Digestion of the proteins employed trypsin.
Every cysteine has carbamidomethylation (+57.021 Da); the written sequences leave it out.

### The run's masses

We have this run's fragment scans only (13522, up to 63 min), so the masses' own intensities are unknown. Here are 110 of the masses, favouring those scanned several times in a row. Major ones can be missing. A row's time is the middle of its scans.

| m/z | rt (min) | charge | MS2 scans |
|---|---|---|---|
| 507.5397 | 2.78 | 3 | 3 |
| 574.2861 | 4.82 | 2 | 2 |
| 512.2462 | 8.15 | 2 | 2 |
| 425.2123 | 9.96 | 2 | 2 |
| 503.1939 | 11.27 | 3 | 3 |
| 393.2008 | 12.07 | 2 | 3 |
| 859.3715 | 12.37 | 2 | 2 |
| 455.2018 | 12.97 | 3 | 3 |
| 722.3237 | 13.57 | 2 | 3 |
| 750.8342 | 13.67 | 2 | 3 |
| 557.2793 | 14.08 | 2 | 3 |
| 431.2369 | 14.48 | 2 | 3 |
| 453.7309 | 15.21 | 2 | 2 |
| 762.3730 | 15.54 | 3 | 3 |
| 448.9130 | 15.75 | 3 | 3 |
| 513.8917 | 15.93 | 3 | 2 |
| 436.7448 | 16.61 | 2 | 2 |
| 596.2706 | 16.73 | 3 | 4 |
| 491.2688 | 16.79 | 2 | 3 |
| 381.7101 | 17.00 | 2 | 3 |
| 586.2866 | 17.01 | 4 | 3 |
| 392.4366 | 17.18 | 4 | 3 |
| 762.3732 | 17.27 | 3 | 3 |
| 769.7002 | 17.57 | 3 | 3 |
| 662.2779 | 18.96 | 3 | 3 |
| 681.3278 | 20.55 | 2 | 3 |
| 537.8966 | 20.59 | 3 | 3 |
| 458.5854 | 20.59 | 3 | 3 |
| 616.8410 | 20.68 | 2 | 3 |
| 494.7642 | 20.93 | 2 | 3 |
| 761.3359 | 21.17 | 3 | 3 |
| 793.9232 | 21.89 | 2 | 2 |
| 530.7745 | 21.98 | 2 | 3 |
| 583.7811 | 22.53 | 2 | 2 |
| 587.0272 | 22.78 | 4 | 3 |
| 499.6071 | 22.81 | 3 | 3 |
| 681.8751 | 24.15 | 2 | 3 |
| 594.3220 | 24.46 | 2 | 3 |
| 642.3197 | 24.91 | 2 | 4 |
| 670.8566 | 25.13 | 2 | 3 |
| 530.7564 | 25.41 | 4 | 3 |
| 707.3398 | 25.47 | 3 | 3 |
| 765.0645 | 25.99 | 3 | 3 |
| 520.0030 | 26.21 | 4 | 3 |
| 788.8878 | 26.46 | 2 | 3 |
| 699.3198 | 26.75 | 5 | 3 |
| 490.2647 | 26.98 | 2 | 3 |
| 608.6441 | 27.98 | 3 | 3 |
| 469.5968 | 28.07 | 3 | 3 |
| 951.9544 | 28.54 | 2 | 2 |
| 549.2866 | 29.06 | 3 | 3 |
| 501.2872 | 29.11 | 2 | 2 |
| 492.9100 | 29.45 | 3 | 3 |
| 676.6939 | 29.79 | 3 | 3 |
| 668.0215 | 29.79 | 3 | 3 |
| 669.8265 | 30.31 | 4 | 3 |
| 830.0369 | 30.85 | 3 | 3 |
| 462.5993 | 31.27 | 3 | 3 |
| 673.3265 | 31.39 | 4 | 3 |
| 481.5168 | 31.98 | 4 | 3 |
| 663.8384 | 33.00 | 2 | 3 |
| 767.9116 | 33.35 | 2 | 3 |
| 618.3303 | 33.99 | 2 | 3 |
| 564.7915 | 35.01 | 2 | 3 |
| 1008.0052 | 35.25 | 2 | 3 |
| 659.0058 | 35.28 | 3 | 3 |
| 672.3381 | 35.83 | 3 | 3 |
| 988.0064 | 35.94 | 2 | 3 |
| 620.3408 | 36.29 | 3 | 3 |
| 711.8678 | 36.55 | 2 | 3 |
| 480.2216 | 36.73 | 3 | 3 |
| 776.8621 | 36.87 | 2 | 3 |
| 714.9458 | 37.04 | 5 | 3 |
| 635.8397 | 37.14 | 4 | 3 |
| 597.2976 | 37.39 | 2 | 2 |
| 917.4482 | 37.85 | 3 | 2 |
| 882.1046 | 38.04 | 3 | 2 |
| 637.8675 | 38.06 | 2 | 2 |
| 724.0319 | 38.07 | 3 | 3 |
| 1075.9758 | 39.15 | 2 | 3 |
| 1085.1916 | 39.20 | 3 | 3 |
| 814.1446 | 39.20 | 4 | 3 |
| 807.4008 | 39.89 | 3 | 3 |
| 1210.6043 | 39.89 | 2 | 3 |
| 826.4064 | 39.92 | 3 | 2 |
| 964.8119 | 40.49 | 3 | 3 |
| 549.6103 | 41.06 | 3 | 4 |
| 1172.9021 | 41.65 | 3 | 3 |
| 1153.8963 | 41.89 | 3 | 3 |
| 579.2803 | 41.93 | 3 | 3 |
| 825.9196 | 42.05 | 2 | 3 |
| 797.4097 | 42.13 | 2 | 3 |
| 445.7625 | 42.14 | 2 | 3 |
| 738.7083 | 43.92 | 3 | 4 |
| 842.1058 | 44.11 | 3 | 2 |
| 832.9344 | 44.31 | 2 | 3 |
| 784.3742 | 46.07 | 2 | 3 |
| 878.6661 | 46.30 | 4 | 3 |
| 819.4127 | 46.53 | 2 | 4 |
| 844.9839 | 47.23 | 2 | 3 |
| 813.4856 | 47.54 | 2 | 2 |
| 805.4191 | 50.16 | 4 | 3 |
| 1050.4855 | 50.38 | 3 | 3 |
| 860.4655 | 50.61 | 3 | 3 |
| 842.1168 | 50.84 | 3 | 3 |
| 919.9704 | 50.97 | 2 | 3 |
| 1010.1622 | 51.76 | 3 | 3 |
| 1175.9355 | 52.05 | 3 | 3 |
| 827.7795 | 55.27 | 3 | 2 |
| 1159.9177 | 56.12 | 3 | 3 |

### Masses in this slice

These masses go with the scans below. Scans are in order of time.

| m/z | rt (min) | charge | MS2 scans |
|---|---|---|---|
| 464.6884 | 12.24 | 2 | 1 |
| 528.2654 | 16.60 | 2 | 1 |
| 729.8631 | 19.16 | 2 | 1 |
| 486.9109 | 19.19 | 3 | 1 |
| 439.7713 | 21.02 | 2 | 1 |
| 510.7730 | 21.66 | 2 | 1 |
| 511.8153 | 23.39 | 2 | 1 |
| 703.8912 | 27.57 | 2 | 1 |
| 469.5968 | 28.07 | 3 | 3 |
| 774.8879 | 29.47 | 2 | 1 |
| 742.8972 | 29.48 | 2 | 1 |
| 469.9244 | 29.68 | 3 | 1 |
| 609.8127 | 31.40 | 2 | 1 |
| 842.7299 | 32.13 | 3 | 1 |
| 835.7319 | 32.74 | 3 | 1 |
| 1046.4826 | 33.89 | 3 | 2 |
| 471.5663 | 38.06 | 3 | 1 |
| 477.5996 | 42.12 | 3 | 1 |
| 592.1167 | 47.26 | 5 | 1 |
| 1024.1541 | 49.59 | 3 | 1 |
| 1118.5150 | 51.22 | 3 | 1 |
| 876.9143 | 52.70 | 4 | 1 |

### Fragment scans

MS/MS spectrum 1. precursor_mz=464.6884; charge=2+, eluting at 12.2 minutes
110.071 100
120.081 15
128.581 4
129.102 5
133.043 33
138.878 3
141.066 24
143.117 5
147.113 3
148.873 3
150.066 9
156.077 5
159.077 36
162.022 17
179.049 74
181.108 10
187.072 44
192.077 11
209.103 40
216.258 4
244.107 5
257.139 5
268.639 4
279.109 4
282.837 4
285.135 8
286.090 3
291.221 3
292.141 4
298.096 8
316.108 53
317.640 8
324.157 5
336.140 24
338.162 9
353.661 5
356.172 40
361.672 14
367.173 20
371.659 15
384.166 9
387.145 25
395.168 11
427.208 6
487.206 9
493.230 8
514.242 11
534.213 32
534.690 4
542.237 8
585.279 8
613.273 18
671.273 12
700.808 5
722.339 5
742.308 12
Peak labels: imm(H) 110.071; y_1 179.049; y_2 316.108; b_2 187.072; internal AHF 356.172; internal AH 209.103; a_2 159.077; imm(C(cam)) 133.043; y_4 534.213; y_3 387.145; y_5^2+ 336.140; a_4 367.173; b_6 613.273; y_6^2+ 371.659; imm(F) 120.081; y_5 671.273; y_6 742.308; b_4 395.168; a_5 514.242; internal AH-CO 181.108; internal HF 285.135; a_6 585.279; b_5 542.237; y_2-H2O 298.096; internal HFAH 493.230; internal AHFA 427.208; internal HF-CO 257.139
ID: GEAHFAHC
Certainty: confident, 99%
Close rivals: none close

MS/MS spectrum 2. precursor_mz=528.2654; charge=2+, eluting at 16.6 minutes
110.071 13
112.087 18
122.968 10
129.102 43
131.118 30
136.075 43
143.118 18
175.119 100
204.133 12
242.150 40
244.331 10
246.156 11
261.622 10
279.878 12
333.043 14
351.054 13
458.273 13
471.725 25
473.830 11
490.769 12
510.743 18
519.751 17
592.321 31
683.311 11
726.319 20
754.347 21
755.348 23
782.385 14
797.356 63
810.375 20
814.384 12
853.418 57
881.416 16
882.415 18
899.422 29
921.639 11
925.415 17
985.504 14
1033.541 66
Peak labels: y_1 175.119; y_7-NH3 797.356; a_8 853.418; b_2 242.150; y_5 592.321; y_8^2+ 471.725; y_6-NH3 726.319; b_7 810.375; b_8 isotope 882.415; imm(R-NH3) 112.087; parent-NH3^2+ 519.751; y_8-NH3 925.415; b_8 881.416; a_7 782.385; y_7 814.384; y_2 246.156
ID: LQAEAFQAR and a sodium ion in place of a proton (+21.982 Da), position not fixed by the fragments
Certainty: fairly confident, 90%
Close rivals: none close

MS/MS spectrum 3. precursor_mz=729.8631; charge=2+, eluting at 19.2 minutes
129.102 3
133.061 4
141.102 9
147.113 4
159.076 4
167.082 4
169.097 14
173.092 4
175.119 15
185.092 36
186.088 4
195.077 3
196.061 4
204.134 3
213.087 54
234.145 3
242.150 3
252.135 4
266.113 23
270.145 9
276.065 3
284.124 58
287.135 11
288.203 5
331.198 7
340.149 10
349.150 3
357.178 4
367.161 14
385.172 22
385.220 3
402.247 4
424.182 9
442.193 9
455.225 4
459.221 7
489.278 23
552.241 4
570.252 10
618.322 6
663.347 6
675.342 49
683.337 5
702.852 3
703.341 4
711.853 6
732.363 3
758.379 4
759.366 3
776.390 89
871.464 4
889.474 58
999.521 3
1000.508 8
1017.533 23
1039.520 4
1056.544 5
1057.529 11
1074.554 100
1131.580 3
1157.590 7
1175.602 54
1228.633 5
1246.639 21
Peak labels: y_10 1074.554; y_7 776.390; y_8 889.474; b_3 284.124; b_2 213.087; y_11 1175.602; y_6 675.342; a_2 185.092; y_9 1017.533; y_4 489.278; b_3-H2O 266.113; b_4 385.172; y_12 1246.639; y_1 175.119; b_4-H2O 367.161; internal PA 169.097; y_10-NH3 1057.529; internal TGQ 287.135; b_6 570.252; internal PA-CO 141.102; b_5-H2O 424.182; internal PAT 270.145; b_5 442.193; y_9-NH3 1000.508; y_11-H2O 1157.590; y_13-H2O^2+ 663.347; y_5 618.322; y_2 288.203; b_7 683.337; y_12-H2O 1228.633; y_10-H2O 1056.544; b_6-H2O 552.241; internal GQ 186.088; y_7-H2O 758.379; a_4 357.178; internal AT 173.092; y_8-H2O 871.464; internal TG 159.076; internal PAT-H2O 252.135; internal PATGQ 455.225; y_3 402.247; y_7-NH3 759.366; b_2-H2O 195.077; y_3-NH3 385.220; internal QL 242.150; y_9-H2O 999.521
ID: DPATGQLTGESNLR
Certainty: confident, 99%
Close rivals: none close

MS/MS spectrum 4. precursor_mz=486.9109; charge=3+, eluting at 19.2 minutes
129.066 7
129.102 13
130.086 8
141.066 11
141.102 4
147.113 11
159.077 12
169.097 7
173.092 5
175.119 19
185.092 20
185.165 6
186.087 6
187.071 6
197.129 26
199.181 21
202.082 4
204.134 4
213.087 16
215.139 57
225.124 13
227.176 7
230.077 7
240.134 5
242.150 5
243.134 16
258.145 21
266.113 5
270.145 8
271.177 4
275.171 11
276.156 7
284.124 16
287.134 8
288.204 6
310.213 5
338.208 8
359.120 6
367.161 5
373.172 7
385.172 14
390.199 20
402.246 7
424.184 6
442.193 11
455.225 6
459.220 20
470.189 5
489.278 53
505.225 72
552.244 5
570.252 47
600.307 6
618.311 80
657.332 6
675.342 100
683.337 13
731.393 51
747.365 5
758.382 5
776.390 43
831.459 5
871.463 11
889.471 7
Same neutral mass as scan 3, in a different charge state and at about the same time. Recurring here: scan 3's b_7, y_1, y_2, y_3, y_4, y_6, y_7 and y_8.
Peak labels: y_6 675.342; internal LT 215.139; y_4 489.278; b_6 570.252; y_7 776.390; internal LT-H2O 197.129; a_2 185.092; y_1 175.119; b_3 284.124; b_2 213.087; b_4 385.172; b_7 683.337; internal TG 159.077; internal TG-H2O 141.066; y_8-H2O 871.463; b_5 442.193; internal TGQ 287.134; internal PAT 270.145; y_8 889.471; y_3 402.246; internal PA 169.097; internal GE 187.071; y_2 288.204; internal PATGQ 455.225; b_5-H2O 424.184; internal GQ 186.087; y_5-H2O 600.307; y_6-H2O 657.332; b_4-H2O 367.161; b_3-H2O 266.113; b_6-H2O 552.244; internal QL 242.150; y_7-H2O 758.382; internal AT 173.092; internal SN 202.082; internal PA-CO 141.102; y_2-NH3 271.177
ID: DPATGQLTGESNLR
Certainty: confident, 99%
Close rivals: none close

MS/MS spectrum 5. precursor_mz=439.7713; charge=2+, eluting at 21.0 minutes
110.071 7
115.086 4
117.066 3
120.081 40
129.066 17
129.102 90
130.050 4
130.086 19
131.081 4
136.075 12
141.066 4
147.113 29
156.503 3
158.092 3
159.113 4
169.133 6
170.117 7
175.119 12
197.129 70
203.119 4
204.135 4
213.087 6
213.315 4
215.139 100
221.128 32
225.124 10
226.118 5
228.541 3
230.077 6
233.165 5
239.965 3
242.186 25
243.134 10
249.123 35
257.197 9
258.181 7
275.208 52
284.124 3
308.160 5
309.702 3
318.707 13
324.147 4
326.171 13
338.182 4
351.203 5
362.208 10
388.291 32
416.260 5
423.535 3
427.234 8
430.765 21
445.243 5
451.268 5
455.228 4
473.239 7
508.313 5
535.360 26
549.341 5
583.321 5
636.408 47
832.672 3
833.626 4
Peak labels: a_2 215.139; y_1-H2O 129.102; y_2 275.208; y_5 636.408; imm(F) 120.081; internal TF 249.123; y_3 388.291; internal TF-CO 221.128; y_1 147.113; y_4 535.360; internal IK 242.186; parent-H2O^2+ 430.765; y_1-NH3 130.086; b_3-H2O 326.171; y_5^2+ 318.707; b_2 243.134; internal ITF 362.208; b_2-H2O 225.124; y_2-H2O 257.197; b_4-H2O 473.239; y_2-NH3 258.181; y_5-H2O^2+ 309.702
ID: EITFIKK
Certainty: confident, 99%
Close rivals: none close

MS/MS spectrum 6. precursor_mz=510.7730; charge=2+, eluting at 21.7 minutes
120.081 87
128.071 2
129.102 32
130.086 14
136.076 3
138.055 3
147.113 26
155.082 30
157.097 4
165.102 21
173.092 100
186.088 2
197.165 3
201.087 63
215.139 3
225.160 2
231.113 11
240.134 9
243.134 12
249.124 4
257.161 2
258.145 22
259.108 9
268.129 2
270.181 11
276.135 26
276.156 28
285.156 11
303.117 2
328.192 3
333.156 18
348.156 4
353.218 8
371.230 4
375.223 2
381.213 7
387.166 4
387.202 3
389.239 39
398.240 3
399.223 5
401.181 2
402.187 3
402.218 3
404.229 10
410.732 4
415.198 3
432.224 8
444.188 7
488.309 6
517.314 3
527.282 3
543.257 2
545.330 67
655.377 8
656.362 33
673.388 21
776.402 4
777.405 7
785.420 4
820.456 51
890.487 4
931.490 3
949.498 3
Peak labels: a_2 173.092; imm(F) 120.081; y_5 545.330; b_2 201.087; y_7 820.456; y_3 389.239; y_6-NH3 656.362; y_1-H2O 129.102; y_2 276.156; y_1 147.113; internal FQ 276.135; y_2-H2O 258.145; y_6 673.388; internal FQG 333.156; y_1-NH3 130.086; internal LE 243.134; internal GVL 270.181; internal QGV 285.156; y_6-H2O 655.377; internal FQGV 432.224; y_4 488.309; internal GVLE 399.223; internal GV 157.097; y_3-H2O 371.230; y_7^2+ 410.732; b_3 348.156; y_8-H2O 931.490; internal QGVL 398.240; y_7-NH3^2+ 402.218; y_6-H2O^2+ 328.192; y_8 949.498; internal LE-CO 215.139; internal QG 186.088
ID: AEFQGVLEK
Certainty: confident, 99%
Close rivals: none close

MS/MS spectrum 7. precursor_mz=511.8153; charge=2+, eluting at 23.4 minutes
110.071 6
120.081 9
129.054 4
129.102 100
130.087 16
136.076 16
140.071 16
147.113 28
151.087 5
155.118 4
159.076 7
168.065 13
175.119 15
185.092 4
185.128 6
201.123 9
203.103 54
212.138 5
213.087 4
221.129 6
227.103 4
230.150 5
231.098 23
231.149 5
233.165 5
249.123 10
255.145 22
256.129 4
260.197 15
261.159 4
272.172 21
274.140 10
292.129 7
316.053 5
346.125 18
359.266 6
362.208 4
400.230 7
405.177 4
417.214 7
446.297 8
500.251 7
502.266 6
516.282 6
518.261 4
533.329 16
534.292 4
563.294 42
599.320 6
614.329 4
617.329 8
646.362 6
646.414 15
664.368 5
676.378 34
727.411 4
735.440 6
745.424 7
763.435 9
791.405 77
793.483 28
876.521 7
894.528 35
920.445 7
Peak labels: y_1-H2O 129.102; y_8 894.528; y_7 793.483; y_1 147.113; y_5 533.329; y_1-NH3 130.087; y_2 260.197; y_6 646.414; internal SSV 274.140; imm(F) 120.081; b_7 763.435; y_4 446.297; b_8 876.521; b_7-H2O 745.424; y_3 359.266; a_7 735.440; b_6-H2O 646.362; b_6 664.368; b_2 230.150; b_2-H2O 212.138; internal SSV-H2O 256.129; internal TFI 362.208
ID: KTFISSVIK
Certainty: confident, 99%
Close rivals: none close

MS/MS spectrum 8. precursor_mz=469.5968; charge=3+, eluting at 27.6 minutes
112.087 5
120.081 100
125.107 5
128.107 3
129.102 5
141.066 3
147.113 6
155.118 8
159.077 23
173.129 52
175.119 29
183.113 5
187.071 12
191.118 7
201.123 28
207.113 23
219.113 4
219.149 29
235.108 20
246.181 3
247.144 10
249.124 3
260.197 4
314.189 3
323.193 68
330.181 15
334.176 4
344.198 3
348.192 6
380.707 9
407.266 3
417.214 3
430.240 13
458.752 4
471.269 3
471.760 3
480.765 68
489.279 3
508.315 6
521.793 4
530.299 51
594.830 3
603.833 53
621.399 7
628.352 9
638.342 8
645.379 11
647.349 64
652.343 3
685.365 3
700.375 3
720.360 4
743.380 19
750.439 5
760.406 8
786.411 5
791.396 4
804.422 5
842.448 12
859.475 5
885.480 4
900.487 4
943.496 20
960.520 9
Peak labels: imm(F) 120.081; y_5^2+ 323.193; y_8^2+ 480.765; y_11^2+ 647.349; y_10^2+ 603.833; a_2 173.129; y_9^2+ 530.299; y_1 175.119; internal FV-CO 219.149; b_2 201.123; internal SF-CO 207.113; y_8-NH3 943.496; internal SF 235.108; y_6-NH3 743.380; b_3-H2O 330.181; y_7^2+ 430.240; y_7-NH3 842.448; y_5 645.379; internal FV 247.144; y_8 960.520; y_5-NH3 628.352; y_6^2+ 380.707; y_11-H2O^2+ 638.342; y_6 760.406; b_3 348.192; b_2-H2O 183.113; imm(R-NH3) 112.087; y_7 859.475; internal SFV 334.176; y_8-H2O^2+ 471.760; y_10-H2O^2+ 594.830; internal SNLR 471.269
ID: LSFVTVDSNLRR
Certainty: confident, 99%
Close rivals: none close
Looks chimeric with: DAEITFIK, 2+, precursor 468.75. Ions: y_1 147.113; b_2 187.071; y_2 260.197; y_3 407.266; y_4 508.315; y_5 621.399; y_6 750.439

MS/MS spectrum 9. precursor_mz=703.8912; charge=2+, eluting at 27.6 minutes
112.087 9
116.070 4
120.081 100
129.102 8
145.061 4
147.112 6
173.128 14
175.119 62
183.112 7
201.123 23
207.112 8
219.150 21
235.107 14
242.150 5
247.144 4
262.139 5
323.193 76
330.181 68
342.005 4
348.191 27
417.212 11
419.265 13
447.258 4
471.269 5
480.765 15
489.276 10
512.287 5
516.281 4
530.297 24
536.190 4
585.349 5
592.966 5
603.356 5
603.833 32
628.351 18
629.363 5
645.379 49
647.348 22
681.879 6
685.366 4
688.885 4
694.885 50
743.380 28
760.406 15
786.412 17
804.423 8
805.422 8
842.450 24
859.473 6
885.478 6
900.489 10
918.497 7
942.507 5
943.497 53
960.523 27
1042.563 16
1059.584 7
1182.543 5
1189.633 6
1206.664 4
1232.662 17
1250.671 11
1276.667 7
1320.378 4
Same neutral mass as scan 8, at another charge and at about the same time. Shared peaks include that scan's y_5, y_6, y_7, y_8, y_8^2+, y_9^2+, y_10^2+ and y_11^2+.
Peak labels: imm(F) 120.081; b_3-H2O 330.181; y_1 175.119; y_8-NH3 943.497; parent-H2O^2+ 694.885; y_5 645.379; y_10^2+ 603.833; y_6-NH3 743.380; y_8 960.523; b_3 348.191; y_9^2+ 530.297; y_7-NH3 842.450; b_2 201.123; y_11^2+ 647.348; internal FV-CO 219.150; y_5-NH3 628.351; b_11 1232.662; y_9-NH3 1042.563; y_6 760.406; y_8^2+ 480.765; a_2 173.128; internal SF 235.107; a_4 419.265; imm(R-NH3) 112.087; internal SF-CO 207.112; y_11-NH3 1276.667; b_2-H2O 183.112; y_9 1059.584; y_10-NH3 1189.633; y_7 859.473; y_8-H2O 942.507; internal SNLR 471.269; b_6-H2O 629.363; y_10 1206.664; internal FV 247.144; b_4 447.258
ID: LSFVTVDSNLRR
Certainty: confident, 99%
Close rivals: none close

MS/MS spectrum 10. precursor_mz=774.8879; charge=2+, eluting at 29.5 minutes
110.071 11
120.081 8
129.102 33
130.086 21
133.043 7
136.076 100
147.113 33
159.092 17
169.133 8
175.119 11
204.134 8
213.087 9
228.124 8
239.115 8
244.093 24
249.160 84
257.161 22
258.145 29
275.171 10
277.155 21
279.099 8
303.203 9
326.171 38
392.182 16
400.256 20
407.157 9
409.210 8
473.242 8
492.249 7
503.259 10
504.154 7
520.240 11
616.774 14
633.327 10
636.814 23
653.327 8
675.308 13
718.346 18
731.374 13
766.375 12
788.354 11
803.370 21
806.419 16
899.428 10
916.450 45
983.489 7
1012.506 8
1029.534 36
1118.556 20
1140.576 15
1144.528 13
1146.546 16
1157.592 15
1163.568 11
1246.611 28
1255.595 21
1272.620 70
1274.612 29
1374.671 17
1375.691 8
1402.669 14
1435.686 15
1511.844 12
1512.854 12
Peak labels: no assignments
ID: unassigned

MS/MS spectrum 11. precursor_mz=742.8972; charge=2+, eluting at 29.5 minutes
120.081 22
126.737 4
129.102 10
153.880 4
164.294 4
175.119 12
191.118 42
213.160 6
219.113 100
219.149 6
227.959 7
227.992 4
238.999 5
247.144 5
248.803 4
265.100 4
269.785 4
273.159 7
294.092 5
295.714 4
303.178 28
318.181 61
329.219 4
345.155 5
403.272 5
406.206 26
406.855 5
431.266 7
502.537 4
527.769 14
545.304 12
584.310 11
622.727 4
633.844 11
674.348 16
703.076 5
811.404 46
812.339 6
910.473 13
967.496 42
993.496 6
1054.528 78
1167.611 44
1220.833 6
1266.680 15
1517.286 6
Peak labels: b_2 219.113; y_9 1054.528; b_3 318.181; y_6 811.404; y_10 1167.611; y_8 967.496; a_2 191.118; y_2 303.178; y_6^2+ 406.206; imm(F) 120.081; y_5 674.348; y_11 1266.680; y_9^2+ 527.769; y_7 910.473; y_1 175.119; y_4 545.304; y_11^2+ 633.844; y_10^2+ 584.310; b_4 431.266; internal FV-CO 219.149; internal VL 213.160; a_4 403.272; internal FV 247.144
ID: AFVLSGVHELEQR
Certainty: confident, 99%
Close rivals: none close

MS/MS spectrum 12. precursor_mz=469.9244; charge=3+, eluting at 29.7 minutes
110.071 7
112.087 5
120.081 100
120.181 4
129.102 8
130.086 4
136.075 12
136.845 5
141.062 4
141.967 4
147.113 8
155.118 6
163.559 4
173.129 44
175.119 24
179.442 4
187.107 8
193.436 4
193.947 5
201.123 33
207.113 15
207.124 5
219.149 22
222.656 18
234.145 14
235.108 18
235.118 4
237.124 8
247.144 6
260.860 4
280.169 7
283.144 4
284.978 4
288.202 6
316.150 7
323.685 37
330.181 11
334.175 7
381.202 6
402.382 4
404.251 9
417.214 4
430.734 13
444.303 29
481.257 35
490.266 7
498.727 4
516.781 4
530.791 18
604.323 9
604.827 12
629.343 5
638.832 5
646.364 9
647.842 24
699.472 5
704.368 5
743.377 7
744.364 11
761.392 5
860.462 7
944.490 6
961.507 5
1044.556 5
Compared with scan 8, this peptide measures about 0.98 Da heavier. Shared peaks include that scan's b_2 and y_1. Shifted by that mass, divided by the ion's charge: that scan's y_5 to 646.364, y_5^2+ to 323.685, y_6 to 761.392, y_6^2+ to 381.202, y_7 to 860.462.
Peak labels: imm(F) 120.081; a_2 173.129; y_5^2+ 323.685; y_8^2+ 481.257; b_2 201.123; y_3 444.303; y_11^2+ 647.842; y_1 175.119; internal FV-CO 219.149; y_3^2+ 222.656; y_9^2+ 530.791; internal SF 235.108; internal SF-CO 207.113; y_7^2+ 430.734; y_10^2+ isotope 604.827; y_6-NH3 744.364; b_3-H2O 330.181; y_5 646.364; y_10^2+ 604.323; internal SFV 334.175; y_6-H2O 743.377; y_7 860.462; y_4^2+ 280.169; internal TVD 316.150; internal FV 247.144; y_6^2+ 381.202; imm(R-NH3) 112.087; y_5-NH3 629.343; y_8 961.507; y_6 761.392; y_11-H2O^2+ 638.832
ID: LSFVTVDSN(deam)LRR
Certainty: confident, 99%
Close rivals: none close

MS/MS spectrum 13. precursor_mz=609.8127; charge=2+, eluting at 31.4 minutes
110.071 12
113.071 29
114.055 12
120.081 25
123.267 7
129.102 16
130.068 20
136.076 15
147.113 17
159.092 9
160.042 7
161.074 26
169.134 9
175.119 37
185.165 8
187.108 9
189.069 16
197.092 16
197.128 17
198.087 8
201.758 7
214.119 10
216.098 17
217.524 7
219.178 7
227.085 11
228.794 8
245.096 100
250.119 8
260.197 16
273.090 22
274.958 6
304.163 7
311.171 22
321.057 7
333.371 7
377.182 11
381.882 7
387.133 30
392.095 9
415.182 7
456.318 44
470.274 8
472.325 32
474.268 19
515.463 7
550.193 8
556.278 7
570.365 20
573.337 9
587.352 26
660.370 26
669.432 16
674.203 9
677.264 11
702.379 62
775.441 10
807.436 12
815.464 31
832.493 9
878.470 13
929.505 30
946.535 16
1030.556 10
Peak labels: a_2 245.096; y_4 456.318; y_7-NH3 815.464; y_8-NH3 929.505; b_3 387.133; b_2 273.090; internal VNP 311.171; y_5 570.365; y_1 147.113; y_6 669.432; y_1-H2O 129.102; y_8 946.535; y_2 260.197; imm(Y) 136.076; a_1 114.055; internal NYV 377.182; y_7 832.493; b_4 550.193
ID: (+26)-DMNYVNPVIK
Certainty: fairly confident, 85%
Close rivals: none close

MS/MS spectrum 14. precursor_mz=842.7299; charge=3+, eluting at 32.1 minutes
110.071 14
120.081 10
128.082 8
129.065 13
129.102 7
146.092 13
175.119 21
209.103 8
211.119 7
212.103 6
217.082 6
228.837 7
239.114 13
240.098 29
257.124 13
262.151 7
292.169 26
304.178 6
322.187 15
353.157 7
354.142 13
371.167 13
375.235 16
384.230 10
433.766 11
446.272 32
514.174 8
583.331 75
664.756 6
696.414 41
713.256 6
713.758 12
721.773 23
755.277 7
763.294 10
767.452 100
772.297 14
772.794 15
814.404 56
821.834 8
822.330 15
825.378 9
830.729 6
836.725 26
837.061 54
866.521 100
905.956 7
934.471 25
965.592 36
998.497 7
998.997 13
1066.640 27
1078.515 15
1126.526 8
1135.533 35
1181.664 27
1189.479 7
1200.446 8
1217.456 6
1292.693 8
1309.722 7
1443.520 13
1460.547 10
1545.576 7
Peak labels: no assignments
ID: none found

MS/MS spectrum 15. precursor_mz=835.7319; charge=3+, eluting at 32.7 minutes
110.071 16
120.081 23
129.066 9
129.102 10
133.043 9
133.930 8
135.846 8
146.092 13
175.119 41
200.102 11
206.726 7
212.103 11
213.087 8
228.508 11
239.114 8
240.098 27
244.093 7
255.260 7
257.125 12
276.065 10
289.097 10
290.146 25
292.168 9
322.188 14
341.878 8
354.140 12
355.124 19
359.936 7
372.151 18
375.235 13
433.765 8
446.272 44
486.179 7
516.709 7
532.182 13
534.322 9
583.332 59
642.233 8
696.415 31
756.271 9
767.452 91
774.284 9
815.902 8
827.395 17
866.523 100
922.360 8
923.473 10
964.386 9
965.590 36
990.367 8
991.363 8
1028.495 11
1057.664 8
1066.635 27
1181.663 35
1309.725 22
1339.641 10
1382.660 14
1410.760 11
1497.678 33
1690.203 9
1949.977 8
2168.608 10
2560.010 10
Peak labels: y_8 866.523; y_7 767.452; y_5 583.332; y_4 446.272; y_1 175.119; y_9 965.590; y_11 1181.663; y_6 696.415; b_2-NH3 240.098; y_10 1066.635; imm(F) 120.081; y_12 1309.725; b_3-NH3 355.124; b_3 372.151; imm(H) 110.071; internal ALH 322.188; y_3 375.235; b_4 532.182; b_2 257.125; b_3-H2O 354.140; y_13 1410.760; internal N(deam)C 276.065; internal CQ 289.097; y_18^2+ 923.473; b_7 774.284; y_5^2+ 292.168; b_7-H2O 756.271; imm(C(cam)) 133.043; b_2-H2O 239.114; b_9-NH3 991.363; b_9-H2O 990.367; y_8^2+ 433.765; b_5-H2O 642.233; internal QN(deam) 244.093
ID: QQN(deam)CQGGFSSTQDTVVALHALSR
Certainty: confident, 99%
Close rivals: none close

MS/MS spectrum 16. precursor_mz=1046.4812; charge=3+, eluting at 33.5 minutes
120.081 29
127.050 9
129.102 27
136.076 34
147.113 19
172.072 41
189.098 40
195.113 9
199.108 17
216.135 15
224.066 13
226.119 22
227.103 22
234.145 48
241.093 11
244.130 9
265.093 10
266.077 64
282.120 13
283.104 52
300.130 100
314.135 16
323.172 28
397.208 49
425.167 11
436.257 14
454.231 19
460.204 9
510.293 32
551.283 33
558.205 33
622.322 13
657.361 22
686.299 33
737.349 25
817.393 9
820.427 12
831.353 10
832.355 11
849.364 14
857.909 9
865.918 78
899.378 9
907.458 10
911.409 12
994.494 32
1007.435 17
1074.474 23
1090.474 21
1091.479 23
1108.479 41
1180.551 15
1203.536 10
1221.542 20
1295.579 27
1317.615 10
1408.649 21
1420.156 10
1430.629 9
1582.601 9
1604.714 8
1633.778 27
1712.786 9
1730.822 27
Peak labels: b_3 300.130; y_15^2+ 865.918; b_3-NH3 283.104; y_3 397.208; y_2 234.145; b_2 172.072; imm(Y) 136.076; internal PESED 558.205; internal PPQLD 551.283; internal PESEDK 686.299; y_8 994.494; y_4 510.293; imm(F) 120.081; internal PPQ 323.172; y_1-H2O 129.102; y_15 1730.822; y_11 1295.579; y_14 1633.778; internal PE 227.103; y_5 657.361; internal QP 226.119; y_1 147.113; y_7^2+ 454.231; y_3^2+ 199.108; internal PES 314.135; y_10 1180.551; y_2-H2O 216.135; internal PPQL 436.257; internal PPQLDA 622.322; b_3-H2O 282.120; y_6 820.427; y_7 907.458; internal DK 244.130; internal SEDK 460.204; internal PP 195.113; y_14^2+ 817.393
ID: NGQPESEDKYGTTPPQLDADSSYFLYSK
Certainty: confident, 99%
Close rivals: none close

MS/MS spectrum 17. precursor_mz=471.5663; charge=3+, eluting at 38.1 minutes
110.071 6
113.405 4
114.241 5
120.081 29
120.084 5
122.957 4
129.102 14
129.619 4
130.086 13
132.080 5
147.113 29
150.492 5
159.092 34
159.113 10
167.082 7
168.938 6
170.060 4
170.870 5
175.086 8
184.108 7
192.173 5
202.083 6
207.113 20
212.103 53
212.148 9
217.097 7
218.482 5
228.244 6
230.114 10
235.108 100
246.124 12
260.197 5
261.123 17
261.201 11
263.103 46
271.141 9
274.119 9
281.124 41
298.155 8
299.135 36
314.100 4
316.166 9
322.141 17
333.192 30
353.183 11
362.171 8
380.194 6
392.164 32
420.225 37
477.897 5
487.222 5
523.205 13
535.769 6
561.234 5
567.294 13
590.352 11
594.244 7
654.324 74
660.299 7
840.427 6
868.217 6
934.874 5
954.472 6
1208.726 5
Peak labels: a_2 235.108; y_5 654.324; internal PN 212.103; b_2 263.103; internal PNS-H2O 281.124; y_3 420.225; internal PNS 299.135; imm(W) 159.092; y_2 333.192; imm(F) 120.081; y_1 147.113; internal SFS 322.141; y_1-H2O 129.102; y_4 567.294; y_1-NH3 130.086; internal SW-CO 246.124; y_2-NH3 316.166; internal SW 274.119; b_3 362.171; b_6 660.299; internal PN-CO 184.108; y_7 840.427; y_8 954.472; internal NS 202.083
ID: DFVPNSVSFSWK
Certainty: confident, 99%
Close rivals: none close

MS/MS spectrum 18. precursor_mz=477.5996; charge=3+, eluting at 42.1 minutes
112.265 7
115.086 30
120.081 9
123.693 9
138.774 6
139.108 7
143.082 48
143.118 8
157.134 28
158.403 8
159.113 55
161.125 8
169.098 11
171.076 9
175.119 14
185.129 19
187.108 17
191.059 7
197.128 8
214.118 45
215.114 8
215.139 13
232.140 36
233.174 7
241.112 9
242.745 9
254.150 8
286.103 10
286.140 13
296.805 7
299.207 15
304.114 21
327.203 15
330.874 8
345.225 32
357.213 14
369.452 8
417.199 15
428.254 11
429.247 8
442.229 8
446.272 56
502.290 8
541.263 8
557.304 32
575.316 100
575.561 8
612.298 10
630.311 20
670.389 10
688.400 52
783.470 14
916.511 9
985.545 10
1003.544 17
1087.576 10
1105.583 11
Peak labels: y_5 575.316; y_4 446.272; y_6 688.400; b_2 143.082; b_3 214.118; y_2 232.140; y_5-H2O 557.304; y_3 345.225; a_2 115.086; internal AI-CO 157.134; internal TSD 304.114; b_7 630.311; internal AI 185.129; y_9 1003.544; internal ITSD 417.199; b_4 327.203; a_4 299.207; internal AAIT 357.213; y_7-H2O 783.470; y_1 175.119; internal IT 215.139; b_5 428.254; internal TSD-H2O 286.103; y_6-H2O 670.389; b_7-H2O 612.298; y_8 916.511; y_4-NH3 429.247; y_2-NH3 215.114; internal IT-H2O 197.128
ID: AAAITSDILETLGR
Certainty: confident, 99%
Close rivals: none close

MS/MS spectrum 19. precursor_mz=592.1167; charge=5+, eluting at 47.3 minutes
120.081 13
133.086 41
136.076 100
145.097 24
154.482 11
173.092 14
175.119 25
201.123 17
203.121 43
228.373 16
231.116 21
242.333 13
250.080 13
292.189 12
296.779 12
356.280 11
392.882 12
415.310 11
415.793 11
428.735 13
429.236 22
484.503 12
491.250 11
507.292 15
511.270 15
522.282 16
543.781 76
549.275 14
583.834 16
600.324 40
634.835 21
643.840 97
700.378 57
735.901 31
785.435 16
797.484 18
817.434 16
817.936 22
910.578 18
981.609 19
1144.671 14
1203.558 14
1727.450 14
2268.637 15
Peak labels: imm(Y) 136.076; y_11^2+ 643.840; y_9^2+ 543.781; y_12^2+ 700.378; y_13^2+ 735.901; y_1 175.119; a_2 145.097; y_7^2+ isotope 429.236; y_14^2+ isotope 817.936; y_11-H2O^2+ 634.835; internal LS 201.123; y_14^2+ 817.434; y_6 785.435; b_2 173.092; y_7^2+ 428.735
ID: ATSGLLGAHASAITAYALSLTEAPEDLRR isolated at M+1
Certainty: fairly confident, 90%
Close rivals: none close

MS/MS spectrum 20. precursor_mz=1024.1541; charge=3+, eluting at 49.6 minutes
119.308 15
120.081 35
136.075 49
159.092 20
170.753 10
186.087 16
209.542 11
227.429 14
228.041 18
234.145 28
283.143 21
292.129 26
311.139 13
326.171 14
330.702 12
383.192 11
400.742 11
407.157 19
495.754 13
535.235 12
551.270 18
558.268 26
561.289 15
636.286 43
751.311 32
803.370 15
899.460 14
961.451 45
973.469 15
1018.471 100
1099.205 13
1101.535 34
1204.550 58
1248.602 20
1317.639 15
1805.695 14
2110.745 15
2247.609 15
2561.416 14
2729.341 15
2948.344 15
Peak labels: y_10 1018.471; y_11 1204.550; imm(Y) 136.075; y_9 961.451; y_6 636.286; imm(F) 120.081; b_11 1101.535; y_7 751.311; y_2 234.145; b_5 558.268; internal YQ 292.129; internal FY-CO 283.143; b_12 1248.602; imm(W) 159.092; internal YQD 407.157; b_11^2+ 551.270; internal GQ 186.087; y_12 1317.639; b_10 973.469; b_8 803.370; internal PLD 326.171; internal FY 311.139; y_5 535.235; internal GPLD 383.192
ID: FSSHVSGTLGQFYQDVLWGPLDTADDSK
Certainty: fairly confident, 90%
Close rivals: none close

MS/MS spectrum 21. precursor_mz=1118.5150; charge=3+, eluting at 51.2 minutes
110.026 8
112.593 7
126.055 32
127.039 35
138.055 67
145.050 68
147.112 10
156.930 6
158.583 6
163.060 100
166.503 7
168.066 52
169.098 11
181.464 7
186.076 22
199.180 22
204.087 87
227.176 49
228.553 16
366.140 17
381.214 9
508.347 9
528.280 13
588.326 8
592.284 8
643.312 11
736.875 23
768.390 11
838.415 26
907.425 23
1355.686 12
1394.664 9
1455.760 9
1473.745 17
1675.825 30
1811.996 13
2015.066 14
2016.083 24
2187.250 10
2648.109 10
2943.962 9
Peak labels: HexNAc oxonium 204.087; HexNAc fragment oxonium 138.055; HexNAc-2H2O oxonium 168.066; b_2 227.176; Y1 isotope 2016.083; y_7 907.425; y_13^2+ 736.875; a_2 199.180; HexNAc-H2O oxonium 186.076; HexHexNAc oxonium 366.140; Y1 2015.066; y_4 528.280; Y0 1811.996; y_5 643.312; internal PA 169.098; y_1 147.112; b_5 508.347; y_3 381.214
ID: ILIPALGN(HexNAc2Hex7)ITYDFSFK isolated at M+1
Certainty: fairly confident, 90%
Close rivals: none close

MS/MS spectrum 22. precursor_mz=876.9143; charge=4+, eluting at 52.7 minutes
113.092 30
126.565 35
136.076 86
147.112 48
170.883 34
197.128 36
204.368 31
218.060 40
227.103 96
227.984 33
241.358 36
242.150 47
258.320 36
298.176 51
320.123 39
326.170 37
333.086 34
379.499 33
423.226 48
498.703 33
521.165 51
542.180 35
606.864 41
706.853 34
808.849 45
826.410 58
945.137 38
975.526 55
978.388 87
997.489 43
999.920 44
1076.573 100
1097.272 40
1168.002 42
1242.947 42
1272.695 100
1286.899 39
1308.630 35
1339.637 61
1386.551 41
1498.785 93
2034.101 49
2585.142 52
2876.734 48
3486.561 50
Peak labels: y_12 1272.695; y_10 1076.573; y_14 1498.785; b_10-H2O 978.388; imm(Y) 136.076; y_9 975.526; b_5 521.165; internal PVT 298.176; internal PEPV 423.226; y_1 147.112; internal GAL 242.150; b_2 218.060; internal EPV 326.170; b_3 333.086
ID: CGDTSSSTVTLGCLVSSYMPEPVTVTWNSGALK
Certainty: fairly confident, 90%
Close rivals: none close

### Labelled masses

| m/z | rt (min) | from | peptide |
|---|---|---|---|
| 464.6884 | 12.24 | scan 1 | GEAHFAHC |
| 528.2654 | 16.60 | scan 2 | LQAEAFQAR, carrying a sodium ion in place of a proton (+21.982 Da) at an undetermined site |
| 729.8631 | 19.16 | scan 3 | DPATGQLTGESNLR |
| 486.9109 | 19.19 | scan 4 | DPATGQLTGESNLR |
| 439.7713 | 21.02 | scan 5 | EITFIKK |
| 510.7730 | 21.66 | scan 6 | AEFQGVLEK |
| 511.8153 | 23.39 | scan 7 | KTFISSVIK |
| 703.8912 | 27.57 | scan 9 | LSFVTVDSNLRR |
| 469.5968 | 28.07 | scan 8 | LSFVTVDSNLRR |
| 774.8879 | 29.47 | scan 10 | not assigned |
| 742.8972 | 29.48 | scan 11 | AFVLSGVHELEQR |
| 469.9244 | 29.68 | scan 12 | LSFVTVDSN(deam)LRR |
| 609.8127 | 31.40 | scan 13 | (+26)-DMNYVNPVIK |
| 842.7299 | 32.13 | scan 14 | not assigned |
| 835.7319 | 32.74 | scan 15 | QQN(deam)CQGGFSSTQDTVVALHALSR |
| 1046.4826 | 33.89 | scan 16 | NGQPESEDKYGTTPPQLDADSSYFLYSK |
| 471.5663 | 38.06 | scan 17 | DFVPNSVSFSWK |
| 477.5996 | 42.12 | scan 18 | AAAITSDILETLGR |
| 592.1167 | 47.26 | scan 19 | ATSGLLGAHASAITAYALSLTEAPEDLRR isolated at M+1 |
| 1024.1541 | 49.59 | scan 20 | FSSHVSGTLGQFYQDVLWGPLDTADDSK |
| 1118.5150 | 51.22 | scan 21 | ILIPALGN(HexNAc2Hex7)ITYDFSFK isolated at M+1 |
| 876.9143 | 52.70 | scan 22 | CGDTSSSTVTLGCLVSSYMPEPVTVTWNSGALK |